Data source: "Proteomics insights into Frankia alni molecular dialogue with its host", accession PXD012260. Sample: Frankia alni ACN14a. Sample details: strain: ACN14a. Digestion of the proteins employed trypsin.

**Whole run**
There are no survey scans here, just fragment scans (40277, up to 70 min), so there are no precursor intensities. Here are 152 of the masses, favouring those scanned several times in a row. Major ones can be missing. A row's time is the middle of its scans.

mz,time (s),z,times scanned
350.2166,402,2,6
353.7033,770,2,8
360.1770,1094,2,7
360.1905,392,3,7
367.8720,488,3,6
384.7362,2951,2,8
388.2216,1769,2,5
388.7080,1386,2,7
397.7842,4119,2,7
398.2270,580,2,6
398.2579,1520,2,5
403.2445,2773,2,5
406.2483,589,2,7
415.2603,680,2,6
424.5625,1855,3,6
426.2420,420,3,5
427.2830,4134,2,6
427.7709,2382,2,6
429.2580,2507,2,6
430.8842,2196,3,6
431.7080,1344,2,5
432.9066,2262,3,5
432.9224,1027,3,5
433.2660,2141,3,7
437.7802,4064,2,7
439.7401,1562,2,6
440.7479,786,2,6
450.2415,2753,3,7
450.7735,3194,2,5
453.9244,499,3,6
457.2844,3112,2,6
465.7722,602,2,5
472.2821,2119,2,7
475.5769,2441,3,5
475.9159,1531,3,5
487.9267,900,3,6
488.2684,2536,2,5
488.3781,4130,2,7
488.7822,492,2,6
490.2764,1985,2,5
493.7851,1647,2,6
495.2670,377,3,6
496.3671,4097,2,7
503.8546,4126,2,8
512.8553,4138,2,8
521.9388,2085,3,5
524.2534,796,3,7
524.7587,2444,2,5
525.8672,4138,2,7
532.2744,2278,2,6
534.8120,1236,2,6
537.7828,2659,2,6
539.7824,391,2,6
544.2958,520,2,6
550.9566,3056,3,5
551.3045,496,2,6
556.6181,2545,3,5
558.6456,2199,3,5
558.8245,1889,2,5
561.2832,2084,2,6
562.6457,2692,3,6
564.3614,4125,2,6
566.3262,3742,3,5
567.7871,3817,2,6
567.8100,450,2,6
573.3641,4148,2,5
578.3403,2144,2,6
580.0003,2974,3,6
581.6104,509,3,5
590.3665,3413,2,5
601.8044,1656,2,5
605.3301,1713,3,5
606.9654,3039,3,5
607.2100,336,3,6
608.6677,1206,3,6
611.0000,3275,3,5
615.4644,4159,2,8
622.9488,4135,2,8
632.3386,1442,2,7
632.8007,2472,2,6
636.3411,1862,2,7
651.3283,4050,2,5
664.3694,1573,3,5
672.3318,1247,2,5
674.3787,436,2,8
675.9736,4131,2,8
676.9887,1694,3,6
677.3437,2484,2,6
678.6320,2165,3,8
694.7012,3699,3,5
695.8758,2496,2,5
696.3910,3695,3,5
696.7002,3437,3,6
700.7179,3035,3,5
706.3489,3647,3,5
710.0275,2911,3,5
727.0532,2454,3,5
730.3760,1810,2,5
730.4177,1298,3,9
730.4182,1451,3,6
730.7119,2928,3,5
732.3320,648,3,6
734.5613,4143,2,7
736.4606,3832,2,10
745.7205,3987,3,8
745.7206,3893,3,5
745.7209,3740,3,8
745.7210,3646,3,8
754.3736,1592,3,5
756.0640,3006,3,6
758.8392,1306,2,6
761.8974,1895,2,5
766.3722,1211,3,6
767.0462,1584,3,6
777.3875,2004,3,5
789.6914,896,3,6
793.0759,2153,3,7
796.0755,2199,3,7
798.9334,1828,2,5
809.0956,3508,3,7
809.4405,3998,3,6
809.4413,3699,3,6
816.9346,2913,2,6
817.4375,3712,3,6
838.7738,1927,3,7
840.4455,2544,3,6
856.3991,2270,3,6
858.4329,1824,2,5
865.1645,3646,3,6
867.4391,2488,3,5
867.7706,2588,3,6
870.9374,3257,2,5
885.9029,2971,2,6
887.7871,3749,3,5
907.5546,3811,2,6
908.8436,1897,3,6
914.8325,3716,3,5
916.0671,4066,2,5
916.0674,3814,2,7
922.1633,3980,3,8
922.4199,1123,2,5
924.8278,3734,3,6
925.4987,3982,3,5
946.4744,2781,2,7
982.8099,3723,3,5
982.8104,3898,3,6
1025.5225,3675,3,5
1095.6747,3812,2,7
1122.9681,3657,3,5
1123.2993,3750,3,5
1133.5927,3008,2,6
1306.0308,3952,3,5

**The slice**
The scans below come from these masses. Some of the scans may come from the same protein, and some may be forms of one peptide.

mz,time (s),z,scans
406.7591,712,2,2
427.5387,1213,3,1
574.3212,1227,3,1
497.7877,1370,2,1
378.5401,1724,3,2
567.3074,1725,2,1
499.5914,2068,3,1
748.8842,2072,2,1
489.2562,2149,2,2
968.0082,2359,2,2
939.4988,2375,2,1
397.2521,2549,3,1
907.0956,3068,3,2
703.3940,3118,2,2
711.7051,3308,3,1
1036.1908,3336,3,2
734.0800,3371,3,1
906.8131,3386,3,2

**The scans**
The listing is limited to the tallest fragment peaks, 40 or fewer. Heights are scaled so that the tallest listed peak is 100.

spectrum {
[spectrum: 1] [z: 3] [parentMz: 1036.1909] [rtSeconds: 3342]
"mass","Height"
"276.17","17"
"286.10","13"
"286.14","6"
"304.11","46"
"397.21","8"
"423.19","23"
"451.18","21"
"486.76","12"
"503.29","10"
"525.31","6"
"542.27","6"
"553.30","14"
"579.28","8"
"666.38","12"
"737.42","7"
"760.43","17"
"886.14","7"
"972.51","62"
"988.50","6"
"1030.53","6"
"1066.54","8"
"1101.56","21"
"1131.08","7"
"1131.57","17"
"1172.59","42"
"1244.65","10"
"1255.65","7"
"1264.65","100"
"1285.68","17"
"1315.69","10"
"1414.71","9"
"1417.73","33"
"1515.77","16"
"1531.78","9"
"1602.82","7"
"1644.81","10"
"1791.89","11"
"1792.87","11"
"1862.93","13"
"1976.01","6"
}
Peak assignments:
internal-FK	276.17
b3-H2O	286.10
internal-EGV	286.14
b3	304.11
internal-PGLE	397.21
a4	423.19
b4	451.18
y9++	486.76
y5	503.29
y10-H2O++	542.27
internal-PGLEGV	553.30
b5	579.28
y7	760.43
y9	972.51
y18++	988.50
y20++	1066.54
y10	1101.56
b11	1131.57
y11	1172.59
b12	1244.65
y24-H2O++	1255.65
y24++	1264.65
y12	1285.68
b13	1315.69
y13	1414.71
y14	1515.77
y15	1644.81
y16	1791.89
y17	1862.93
y18	1976.01
Hits: {"TSDFKPGLEGVIAFETEIAEPDKEGSALR": "99%"}

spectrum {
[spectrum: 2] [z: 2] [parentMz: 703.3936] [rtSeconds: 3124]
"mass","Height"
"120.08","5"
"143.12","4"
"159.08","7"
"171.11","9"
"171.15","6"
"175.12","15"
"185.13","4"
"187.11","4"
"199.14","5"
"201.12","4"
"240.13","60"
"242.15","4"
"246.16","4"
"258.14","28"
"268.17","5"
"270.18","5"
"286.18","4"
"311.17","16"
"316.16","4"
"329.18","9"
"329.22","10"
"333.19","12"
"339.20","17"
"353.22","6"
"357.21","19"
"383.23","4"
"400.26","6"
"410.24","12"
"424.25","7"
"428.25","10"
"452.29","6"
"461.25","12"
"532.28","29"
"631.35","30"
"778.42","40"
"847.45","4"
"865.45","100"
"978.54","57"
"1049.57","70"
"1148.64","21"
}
Peak assignments:
immonium F	120.08
internal-VA-CO	143.12
b2	159.08
internal-VA	171.11
internal-VV-CO	171.15
y1	175.12
internal-AL	185.13
internal-SV	187.11
internal-VV	199.14
internal-LS	201.12
b3-H2O	240.13
y2	246.16
b3	258.14
internal-SVV-H2O	268.17
internal-VVA	270.18
internal-SVV	286.18
y3-NH3	316.16
a4	329.22
y3	333.19
b4-H2O	339.20
b4	357.21
a5	400.26
b5-H2O	410.24
b5	428.25
y4	461.25
y5	532.28
y6	631.35
y7	778.42
y8-H2O	847.45
y8	865.45
y9	978.54
y10	1049.57
y11	1148.64
Hits: {"ASVVALSFVAQSAR": "99%"}

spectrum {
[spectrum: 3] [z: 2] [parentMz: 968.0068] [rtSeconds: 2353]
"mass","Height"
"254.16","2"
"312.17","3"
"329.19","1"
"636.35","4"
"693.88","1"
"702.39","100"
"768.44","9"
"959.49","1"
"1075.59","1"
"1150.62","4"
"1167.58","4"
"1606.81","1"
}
Peak assignments:
internal-PR	254.16
y3-NH3	312.17
y3	329.19
internal-PRPLGD	636.35
y14-NH3++	693.88
y14++	702.39
y8	768.44
p-NH3++	959.49
y12	1150.62
b11	1167.58
Hits: {"YVGPDPRPLGDVSPGVPRG": "60%"}

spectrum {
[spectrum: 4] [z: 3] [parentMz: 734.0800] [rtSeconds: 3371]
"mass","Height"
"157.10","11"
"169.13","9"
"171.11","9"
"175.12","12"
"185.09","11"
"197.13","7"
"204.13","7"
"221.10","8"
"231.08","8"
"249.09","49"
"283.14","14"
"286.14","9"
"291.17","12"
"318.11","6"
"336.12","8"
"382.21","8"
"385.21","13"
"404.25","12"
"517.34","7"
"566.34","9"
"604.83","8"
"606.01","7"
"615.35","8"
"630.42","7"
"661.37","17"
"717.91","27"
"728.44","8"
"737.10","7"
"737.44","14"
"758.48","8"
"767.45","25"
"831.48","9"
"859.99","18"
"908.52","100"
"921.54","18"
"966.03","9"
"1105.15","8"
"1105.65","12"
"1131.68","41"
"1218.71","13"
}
Peak assignments:
b2	157.10
internal-PV-CO	169.13
internal-GL	171.11
y1	175.12
internal-PV	197.13
internal-PGQ	283.14
internal-GLD	286.14
internal-PGQV	382.21
b4	385.21
y11++	604.83
y12++	661.37
y13++	717.91
y14++	767.45
y15++	831.48
y16++	859.99
y17++	908.52
y18++	966.03
Hits: {"VGLDPGQVILAGSFTRPVFAR": "99%"}

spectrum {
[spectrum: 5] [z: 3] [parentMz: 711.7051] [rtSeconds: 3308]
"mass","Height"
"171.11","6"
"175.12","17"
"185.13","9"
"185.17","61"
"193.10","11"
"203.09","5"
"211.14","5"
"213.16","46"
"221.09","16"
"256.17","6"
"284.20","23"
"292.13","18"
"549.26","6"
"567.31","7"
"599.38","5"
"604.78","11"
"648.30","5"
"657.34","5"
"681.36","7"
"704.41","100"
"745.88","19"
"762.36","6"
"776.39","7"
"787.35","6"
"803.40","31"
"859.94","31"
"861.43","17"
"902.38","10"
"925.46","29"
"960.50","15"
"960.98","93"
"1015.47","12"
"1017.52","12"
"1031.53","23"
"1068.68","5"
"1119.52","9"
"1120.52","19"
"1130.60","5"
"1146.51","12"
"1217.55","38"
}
Peak assignments:
internal-LG	171.11
y1	175.12
internal-LA	185.13
a2	185.17
internal-GY-CO	193.10
internal-AM	203.09
internal-PL	211.14
b2	213.16
internal-GY	221.09
b3	284.20
y10++	567.31
y12++	681.36
y6	704.41
y13++	745.88
y14++	803.40
y15++	859.94
y16++	925.46
y17++	960.98
y18++	1017.52
Hits: {"VLAMLDEVERTGDPLGYVR": "99%"}

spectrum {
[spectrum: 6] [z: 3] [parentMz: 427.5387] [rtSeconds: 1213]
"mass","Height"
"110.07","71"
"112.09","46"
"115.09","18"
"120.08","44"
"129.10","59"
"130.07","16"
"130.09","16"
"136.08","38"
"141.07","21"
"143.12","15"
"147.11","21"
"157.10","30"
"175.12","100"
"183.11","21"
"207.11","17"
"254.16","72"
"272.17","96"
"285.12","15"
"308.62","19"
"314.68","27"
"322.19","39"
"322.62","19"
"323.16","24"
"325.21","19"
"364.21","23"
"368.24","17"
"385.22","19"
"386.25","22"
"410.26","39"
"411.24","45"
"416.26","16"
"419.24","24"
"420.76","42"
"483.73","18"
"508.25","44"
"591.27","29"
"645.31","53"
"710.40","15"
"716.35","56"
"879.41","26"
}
Peak assignments:
immonium H	110.07
immonium R-NH3	112.09
immonium F	120.08
a2	129.10
immonium Y	136.08
b2	157.10
y1	175.12
y2	322.19
y5++	323.16
y8++	483.73
y4	508.25
y11++	591.27
y5	645.31
y6	716.35
y7	879.41
Hits: {"VGGTSYAHGEFR": "99%"}

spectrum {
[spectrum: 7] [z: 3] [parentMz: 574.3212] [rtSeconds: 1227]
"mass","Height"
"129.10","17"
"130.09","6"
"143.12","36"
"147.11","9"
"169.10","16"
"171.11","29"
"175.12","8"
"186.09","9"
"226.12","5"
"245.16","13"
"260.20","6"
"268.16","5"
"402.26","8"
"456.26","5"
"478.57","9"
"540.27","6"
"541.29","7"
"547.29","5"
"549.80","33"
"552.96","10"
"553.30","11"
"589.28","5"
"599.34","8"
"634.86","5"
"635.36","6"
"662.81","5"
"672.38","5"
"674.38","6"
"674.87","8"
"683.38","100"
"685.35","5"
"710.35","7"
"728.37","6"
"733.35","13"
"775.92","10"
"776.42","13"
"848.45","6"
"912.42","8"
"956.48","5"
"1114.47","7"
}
Peak assignments:
a2	143.12
internal-PA	169.10
b2	171.11
y1	175.12
internal-GQ	186.09
internal-QP	226.12
internal-PAV	268.16
y3	402.26
y9-NH3++	541.29
y9++	549.80
y10++	599.34
y11++	634.86
y11++ isotope	635.36
y12-H2O++	674.38
y12-NH3++	674.87
y12++	683.38
y6-NH3	728.37
y14++	775.92
y14++ isotope	776.42
Hits: {"GLGQPAVPQKEVDRAR": "99%"}

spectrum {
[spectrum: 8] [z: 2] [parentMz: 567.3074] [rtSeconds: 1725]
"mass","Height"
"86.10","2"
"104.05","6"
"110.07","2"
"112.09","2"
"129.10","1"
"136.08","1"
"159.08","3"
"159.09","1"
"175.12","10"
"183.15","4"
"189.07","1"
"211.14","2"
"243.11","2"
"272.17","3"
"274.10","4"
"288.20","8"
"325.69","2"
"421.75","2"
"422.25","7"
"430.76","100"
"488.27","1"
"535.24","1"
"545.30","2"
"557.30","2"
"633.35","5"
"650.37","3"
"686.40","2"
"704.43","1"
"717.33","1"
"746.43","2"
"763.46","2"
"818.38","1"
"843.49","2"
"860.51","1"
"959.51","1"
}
Peak assignments:
immonium L/I	86.10
immonium R-NH3	112.09
immonium Y	136.08
b2	159.08
y1	175.12
internal-PL-CO	183.15
internal-PL	211.14
b3	274.10
y5++	325.69
y7-NH3++	422.25
y7++	430.76
y8++	488.27
y5-NH3	633.35
y5	650.37
internal-PLGYVR	686.40
y6-NH3	746.43
y6	763.46
y7-NH3	843.49
y7	860.51
b9	959.51
Hits: {"TGDPLGYVRR": "99%"}

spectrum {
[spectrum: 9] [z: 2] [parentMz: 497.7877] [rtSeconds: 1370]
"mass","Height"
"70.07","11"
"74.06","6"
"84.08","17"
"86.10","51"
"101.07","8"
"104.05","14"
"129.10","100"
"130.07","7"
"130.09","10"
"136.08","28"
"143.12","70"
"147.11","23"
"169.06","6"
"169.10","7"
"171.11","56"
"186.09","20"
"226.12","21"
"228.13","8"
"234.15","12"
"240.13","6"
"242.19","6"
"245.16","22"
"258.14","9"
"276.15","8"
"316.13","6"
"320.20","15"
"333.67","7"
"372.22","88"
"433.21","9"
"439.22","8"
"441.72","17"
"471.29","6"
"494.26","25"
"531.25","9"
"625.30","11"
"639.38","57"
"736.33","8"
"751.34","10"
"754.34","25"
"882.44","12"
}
Peak assignments:
immonium P	70.07
immonium K-NH3	84.08
immonium L/I	86.10
immonium Q	101.07
y1-H2O	129.10
y1-NH3	130.09
a2	143.12
y1	147.11
internal-PA	169.10
b2	171.11
internal-GQ	186.09
internal-QP	226.12
b3	228.13
y2-NH3	258.14
y6++	320.20
y3	372.22
y4	471.29
y6	639.38
Hits: {"GLGQPAVPQK": "99%"}
Probable co-eluting peptide: IKEWYEK/2 at m/z 498.26, with b2 242.19, y2 276.15, y3 439.22, y4 625.30, y5 754.34, y6 882.44

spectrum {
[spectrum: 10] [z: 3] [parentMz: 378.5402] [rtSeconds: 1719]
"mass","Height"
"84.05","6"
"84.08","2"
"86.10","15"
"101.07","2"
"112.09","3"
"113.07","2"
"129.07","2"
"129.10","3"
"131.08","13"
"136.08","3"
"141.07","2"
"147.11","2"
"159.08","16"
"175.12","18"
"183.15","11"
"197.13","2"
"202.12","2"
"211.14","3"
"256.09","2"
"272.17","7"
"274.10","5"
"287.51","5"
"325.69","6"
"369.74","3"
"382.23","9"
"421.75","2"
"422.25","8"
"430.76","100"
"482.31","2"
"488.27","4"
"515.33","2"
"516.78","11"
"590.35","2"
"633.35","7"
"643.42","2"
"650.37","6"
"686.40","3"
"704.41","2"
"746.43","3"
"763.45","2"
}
Same neutral mass as scan 8, at another charge and at about the same time. Shared peaks include scan 8's b2, b3, y1, y5, y5++, y6, y7++ and y8++.
Peak assignments:
immonium L/I	86.10
immonium R-NH3	112.09
a2	131.08
immonium Y	136.08
b2-H2O	141.07
b2	159.08
y1	175.12
internal-PL-CO	183.15
internal-PL	211.14
b3-H2O	256.09
b3	274.10
y7+++	287.51
y5++	325.69
y6++	382.23
y7-NH3++	422.25
y7++	430.76
y8++	488.27
y9++	516.78
y5-NH3	633.35
y5	650.37
internal-PLGYVR	686.40
y6-NH3	746.43
y6	763.45
Hits: {"TGDPLGYVRR": "99%"}

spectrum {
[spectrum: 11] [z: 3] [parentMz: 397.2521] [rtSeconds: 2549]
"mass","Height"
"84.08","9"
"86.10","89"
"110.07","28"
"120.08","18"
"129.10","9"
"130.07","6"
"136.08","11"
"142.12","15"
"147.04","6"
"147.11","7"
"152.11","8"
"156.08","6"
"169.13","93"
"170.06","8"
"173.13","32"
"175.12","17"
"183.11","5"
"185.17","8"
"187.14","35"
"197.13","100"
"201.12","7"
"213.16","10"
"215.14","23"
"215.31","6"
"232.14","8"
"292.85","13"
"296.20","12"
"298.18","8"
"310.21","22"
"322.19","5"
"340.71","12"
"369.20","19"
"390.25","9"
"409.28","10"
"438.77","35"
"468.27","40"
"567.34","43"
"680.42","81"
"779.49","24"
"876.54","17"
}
Peak assignments:
immonium L/I	86.10
immonium H	110.07
internal-TV-CO	173.13
y1	175.12
internal-TV-H2O	183.11
internal-VL-CO	185.17
a2	187.14
b2-H2O	197.13
internal-TV	201.12
internal-VL	213.16
b2	215.14
y2	232.14
y8+++	292.85
b3-H2O	296.20
internal-TVP	298.18
internal-PVL	310.21
y6++	340.71
y3	369.20
y7++	390.25
internal-VPVL	409.28
y8++	438.77
y4	468.27
y5	567.34
y6	680.42
y7	779.49
y8	876.54
Hits: {"LTVPVLVVHGR": "99%"}

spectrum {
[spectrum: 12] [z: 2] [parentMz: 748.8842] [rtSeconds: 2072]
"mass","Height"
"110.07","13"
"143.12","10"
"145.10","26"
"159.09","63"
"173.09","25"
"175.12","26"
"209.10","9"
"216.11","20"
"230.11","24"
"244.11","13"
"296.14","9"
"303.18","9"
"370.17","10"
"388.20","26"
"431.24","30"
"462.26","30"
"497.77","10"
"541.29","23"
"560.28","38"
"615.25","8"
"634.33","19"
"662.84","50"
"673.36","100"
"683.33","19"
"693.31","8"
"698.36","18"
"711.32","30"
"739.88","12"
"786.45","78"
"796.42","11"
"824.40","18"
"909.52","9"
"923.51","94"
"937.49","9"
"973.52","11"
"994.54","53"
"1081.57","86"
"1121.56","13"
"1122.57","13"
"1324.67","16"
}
Peak assignments:
immonium H	110.07
a2	145.10
immonium W	159.09
b2	173.09
y1	175.12
internal-AH	209.10
internal-GW-CO	216.11
b3	230.11
internal-GW	244.11
internal-SAH	296.14
y2	303.18
y3	431.24
y7++	462.26
y8++	497.77
y9++	541.29
y4	560.28
y10++	634.33
y11++	662.84
y5	673.36
a7	683.33
b7-H2O	693.31
y12++	698.36
b7	711.32
p-H2O++	739.88
y6	786.45
b8	824.40
y7	923.51
b9	937.49
y8	994.54
y9	1081.57
y11	1324.67
Hits: {"TAGWSAHILEQQR": "99%"}

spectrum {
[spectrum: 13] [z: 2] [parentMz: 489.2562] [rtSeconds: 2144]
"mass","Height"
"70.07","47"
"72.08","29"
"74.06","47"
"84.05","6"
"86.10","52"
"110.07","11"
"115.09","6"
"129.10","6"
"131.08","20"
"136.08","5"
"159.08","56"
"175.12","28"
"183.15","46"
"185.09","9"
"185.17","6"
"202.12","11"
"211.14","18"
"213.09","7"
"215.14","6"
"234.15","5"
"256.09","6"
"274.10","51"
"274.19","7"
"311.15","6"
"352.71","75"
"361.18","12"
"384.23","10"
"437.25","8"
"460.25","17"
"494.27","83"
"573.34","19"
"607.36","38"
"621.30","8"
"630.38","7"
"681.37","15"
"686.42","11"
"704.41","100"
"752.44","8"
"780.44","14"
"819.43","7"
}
Compared with scan 10, the neutral mass is about 156.10 Da lighter. Shared peaks include that scan's b2, b3 and y1. Moved by the same mass, divided by the ion's charge: scan 10's y5 to 494.27 (y4 here), y6 to 607.36 (y5 here), y7++ to 352.71 (y6++ here).
Peak assignments:
immonium P	70.07
immonium V	72.08
a1	74.06
immonium L/I	86.10
a2	131.08
immonium Y	136.08
b2	159.08
y1	175.12
internal-PL-CO	183.15
internal-DP-CO	185.09
internal-PL	211.14
internal-DP	213.09
b3-H2O	256.09
b3	274.10
y2	274.19
y6++	352.71
y3	437.25
y4	494.27
y5	607.36
y6	704.41
y7	819.43
Hits: {"TGDPLGYVR": "99%"}
Probable co-eluting peptide: AVREPGAVILVGER/3 at m/z 489.29, with y3 361.18, y4 460.25, y5 573.34, b7 681.37, y6 686.42, b8 780.44

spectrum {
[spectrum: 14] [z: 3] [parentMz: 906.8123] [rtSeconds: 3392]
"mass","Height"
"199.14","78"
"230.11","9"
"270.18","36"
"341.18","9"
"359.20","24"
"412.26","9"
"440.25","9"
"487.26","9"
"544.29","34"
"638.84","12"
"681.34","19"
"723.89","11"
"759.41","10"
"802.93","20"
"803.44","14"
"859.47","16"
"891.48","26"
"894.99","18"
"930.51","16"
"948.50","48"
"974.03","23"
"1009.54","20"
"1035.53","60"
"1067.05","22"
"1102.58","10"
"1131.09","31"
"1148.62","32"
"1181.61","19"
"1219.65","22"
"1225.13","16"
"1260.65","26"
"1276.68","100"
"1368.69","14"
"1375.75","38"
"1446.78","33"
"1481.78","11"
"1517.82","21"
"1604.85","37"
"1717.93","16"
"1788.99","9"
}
Peak assignments:
b2	199.14
internal-TGA	230.11
b3	270.18
y3	359.20
b5-H2O	440.25
y5	487.26
y6	544.29
y14++	638.84
y7	681.34
y16++	723.89
y17++	759.41
y18++	802.93
y19++	859.47
y9	891.48
y20++	894.99
y21++	930.51
y10	948.50
y22++	974.03
y23++	1009.54
y11	1035.53
y24++	1067.05
y25++	1102.58
y26++	1131.09
y12	1148.62
y27++	1181.61
y13	1219.65
y28++	1225.13
y29++	1260.65
y14	1276.68
y15	1375.75
y16	1446.78
y17	1517.82
y18	1604.85
y19	1717.93
y20	1788.99
Hits: {"VVASTGADASAALSAAVGALSGPLHGGAPSR": "99%"}

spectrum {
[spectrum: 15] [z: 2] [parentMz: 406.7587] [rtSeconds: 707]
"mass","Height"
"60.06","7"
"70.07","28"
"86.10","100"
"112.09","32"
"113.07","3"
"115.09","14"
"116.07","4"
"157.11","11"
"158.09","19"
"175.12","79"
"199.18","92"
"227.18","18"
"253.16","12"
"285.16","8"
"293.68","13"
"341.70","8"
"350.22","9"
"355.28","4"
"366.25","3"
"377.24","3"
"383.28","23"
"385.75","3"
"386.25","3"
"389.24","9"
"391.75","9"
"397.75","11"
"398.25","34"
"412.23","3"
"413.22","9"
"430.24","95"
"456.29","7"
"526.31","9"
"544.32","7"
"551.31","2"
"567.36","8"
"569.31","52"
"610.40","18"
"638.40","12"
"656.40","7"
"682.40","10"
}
Peak assignments:
immonium P	70.07
immonium L/I	86.10
immonium R-NH3	112.09
y1-H2O	157.11
y1-NH3	158.09
y1	175.12
a2	199.18
b2	227.18
y5-NH3++	285.16
y5++	293.68
y6-NH3++	341.70
y6++	350.22
a3	355.28
b3-NH3	366.25
b3	383.28
p-H2O++	397.75
p-NH3++	398.25
y4-H2O	412.23
y4-NH3	413.22
y4	430.24
b5	567.36
y5-NH3	569.31
a6	610.40
b6	638.40
y6-NH3	682.40
Hits: {"LIRPSAR": "98%"}

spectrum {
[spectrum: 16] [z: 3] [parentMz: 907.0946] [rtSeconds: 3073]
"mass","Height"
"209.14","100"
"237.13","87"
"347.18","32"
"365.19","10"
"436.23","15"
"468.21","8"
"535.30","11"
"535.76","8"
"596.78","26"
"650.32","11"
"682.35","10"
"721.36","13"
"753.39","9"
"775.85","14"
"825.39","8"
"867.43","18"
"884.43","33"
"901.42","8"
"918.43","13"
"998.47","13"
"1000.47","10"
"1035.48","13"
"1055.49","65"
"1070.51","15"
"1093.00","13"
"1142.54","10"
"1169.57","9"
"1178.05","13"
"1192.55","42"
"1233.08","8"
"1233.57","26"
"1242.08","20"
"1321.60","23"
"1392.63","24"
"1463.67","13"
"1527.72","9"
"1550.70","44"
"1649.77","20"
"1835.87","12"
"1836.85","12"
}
Peak assignments:
a2	209.14
b2	237.13
b3-H2O	347.18
b3	365.19
b4	436.23
b5	535.30
b9++	535.76
y11++	596.78
b6	650.32
y6	682.35
b7	721.36
y7	753.39
y15++	775.85
y16++	825.39
y8	867.43
b8	884.43
p-NH3+++	901.42
y17++	918.43
y9	998.47
y19++	1035.48
y10	1055.49
b9	1070.51
y20++	1093.00
y21++	1142.54
b10	1169.57
y22++	1178.05
y11	1192.55
y23-NH3++	1233.57
y23++	1242.08
y12	1321.60
y13	1392.63
y14	1463.67
b14	1527.72
y15	1550.70
y16	1649.77
Hits: {"HVQAVDAYWVSAAEHGMNASTFTAR": "99%"}

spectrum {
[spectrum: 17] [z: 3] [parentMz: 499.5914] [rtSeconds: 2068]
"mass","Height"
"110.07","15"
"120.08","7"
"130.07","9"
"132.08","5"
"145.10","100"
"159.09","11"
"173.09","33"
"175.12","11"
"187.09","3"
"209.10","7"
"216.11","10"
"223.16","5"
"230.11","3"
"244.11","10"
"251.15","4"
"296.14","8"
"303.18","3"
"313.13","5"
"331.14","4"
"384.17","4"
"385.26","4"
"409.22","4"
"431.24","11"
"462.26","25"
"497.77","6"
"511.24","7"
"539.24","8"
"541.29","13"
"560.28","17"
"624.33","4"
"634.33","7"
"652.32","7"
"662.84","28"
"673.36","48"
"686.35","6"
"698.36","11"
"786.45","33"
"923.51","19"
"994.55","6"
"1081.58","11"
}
The same neutral mass as scan 12, at another charge and at about the same time. Recurring here: that scan's y7++, y8, y8++, y9, y9++, y10++, y11++ and y12++.
Peak assignments:
immonium H	110.07
a2	145.10
immonium W	159.09
b2	173.09
y1	175.12
internal-AH	209.10
internal-GW-CO	216.11
internal-HI-CO	223.16
b3	230.11
internal-GW	244.11
internal-HI	251.15
internal-SAH	296.14
y2	303.18
internal-GWS-H2O	313.13
internal-GWS	331.14
internal-SAHI	409.22
y3	431.24
y7++	462.26
y8++	497.77
y9++	541.29
y4	560.28
y10++	634.33
y11++	662.84
y5	673.36
y12++	698.36
y6	786.45
y7	923.51
y8	994.55
y9	1081.58
Hits: {"TAGWSAHILEQQR": "99%"}

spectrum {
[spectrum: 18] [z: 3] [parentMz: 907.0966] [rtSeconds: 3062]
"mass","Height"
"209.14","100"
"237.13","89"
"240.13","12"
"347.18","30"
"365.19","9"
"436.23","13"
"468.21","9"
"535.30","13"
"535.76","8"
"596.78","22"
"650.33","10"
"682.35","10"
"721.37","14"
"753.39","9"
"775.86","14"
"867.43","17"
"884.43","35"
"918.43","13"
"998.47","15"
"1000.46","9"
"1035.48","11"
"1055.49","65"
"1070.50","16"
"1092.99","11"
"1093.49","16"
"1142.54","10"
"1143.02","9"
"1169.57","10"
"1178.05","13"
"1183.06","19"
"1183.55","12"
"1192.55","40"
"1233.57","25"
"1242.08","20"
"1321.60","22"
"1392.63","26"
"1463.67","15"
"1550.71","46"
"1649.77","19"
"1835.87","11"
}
The same precursor as scan 16 and at about the same time. Recurring here: that scan's y15++, y16, y17++, y19++, y20++, y21++, y22++ and y23++.
Peak assignments:
a2	209.14
b2	237.13
b3-H2O	347.18
b3	365.19
b4	436.23
b5	535.30
b9++	535.76
y11++	596.78
b6	650.33
y6	682.35
b7	721.37
y7	753.39
y15++	775.86
y8	867.43
b8	884.43
y17++	918.43
y9	998.47
y19++	1035.48
y10	1055.49
b9	1070.50
y20++	1092.99
y20++ isotope	1093.49
y21++	1142.54
b10	1169.57
y22++	1178.05
y11	1192.55
y23-NH3++	1233.57
y23++	1242.08
y12	1321.60
y13	1392.63
y14	1463.67
y15	1550.71
y16	1649.77
Hits: {"HVQAVDAYWVSAAEHGMNASTFTAR": "99%"}

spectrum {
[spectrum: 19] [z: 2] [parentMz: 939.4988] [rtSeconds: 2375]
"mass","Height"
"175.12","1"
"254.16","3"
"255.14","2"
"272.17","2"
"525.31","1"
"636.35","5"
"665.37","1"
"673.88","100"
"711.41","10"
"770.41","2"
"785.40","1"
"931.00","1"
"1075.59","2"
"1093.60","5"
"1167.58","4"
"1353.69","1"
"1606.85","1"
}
Peak assignments:
y1	175.12
y2-H2O	254.16
y2-NH3	255.14
y2	272.17
y5	525.31
internal-PRPLGD	636.35
y13-NH3++	665.37
y13++	673.88
y7	711.41
b7	785.40
p-NH3++	931.00
y11-H2O	1075.59
y11	1093.60
b11	1167.58
b13	1353.69
Hits: {"YVGPDPRPLGDVSPGVPR": "90%"}

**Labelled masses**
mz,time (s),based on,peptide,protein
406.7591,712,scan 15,LIRPSAR,Putative citrate synthase 2 (Q0RUF1)
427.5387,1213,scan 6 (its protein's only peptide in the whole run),VGGTSYAHGEFR,Uncharacterized protein (Q0RL75) (rests on one peptide)
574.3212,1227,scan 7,GLGQPAVPQKEVDRAR,Putative citrate synthase 2 (Q0RUF1)
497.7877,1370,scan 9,GLGQPAVPQK,Putative citrate synthase 2 (Q0RUF1)
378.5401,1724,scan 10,TGDPLGYVRR,Putative citrate synthase 2 (Q0RUF1)
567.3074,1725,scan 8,TGDPLGYVRR,Putative citrate synthase 2 (Q0RUF1)
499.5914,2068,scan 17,TAGWSAHILEQQR,Putative citrate synthase 2 (Q0RUF1)
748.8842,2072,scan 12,TAGWSAHILEQQR,Putative citrate synthase 2 (Q0RUF1)
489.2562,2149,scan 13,TGDPLGYVR,Putative citrate synthase 2 (Q0RUF1)
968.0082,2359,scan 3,YVGPDPRPLGDVSPGVPRG (uncertain),"Putative citrate synthase 2 (Q0RUF1), if the peptide is right"
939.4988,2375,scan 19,YVGPDPRPLGDVSPGVPR,Putative citrate synthase 2 (Q0RUF1)
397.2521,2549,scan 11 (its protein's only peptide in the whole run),LTVPVLVVHGR,Hydrolase (Q0RFT9) (rests on one peptide)
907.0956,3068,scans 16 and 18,HVQAVDAYWVSAAEHGMNASTFTAR,Putative citrate synthase 2 (Q0RUF1)
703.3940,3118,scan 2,ASVVALSFVAQSAR,Putative citrate synthase 2 (Q0RUF1)
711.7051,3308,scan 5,VLAMLDEVERTGDPLGYVR,Putative citrate synthase 2 (Q0RUF1)
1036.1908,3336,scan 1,TSDFKPGLEGVIAFETEIAEPDKEGSALR,Putative citrate synthase 2 (Q0RUF1)
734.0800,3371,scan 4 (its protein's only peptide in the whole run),VGLDPGQVILAGSFTRPVFAR,"2-oxo-hepta-3-ene-1,7-dioic acid hydratase (OHED hydratase) (Q0RKA5) (rests on one peptide)"
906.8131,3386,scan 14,VVASTGADASAALSAAVGALSGPLHGGAPSR,Putative citrate synthase 2 (Q0RUF1)

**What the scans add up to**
- Scans 1, 2, 5, 7, 8, 9, 10, 12, 13, 14, 15, 16, 17, 18 and 19: 12 peptides of Putative citrate synthase 2 (FRAAL0109, Q0RUF1). These scans cover residues 5-33, 114-143, 161-236, 328-340 and 344-368 of its 369 residues. Scan 3 may belong here too.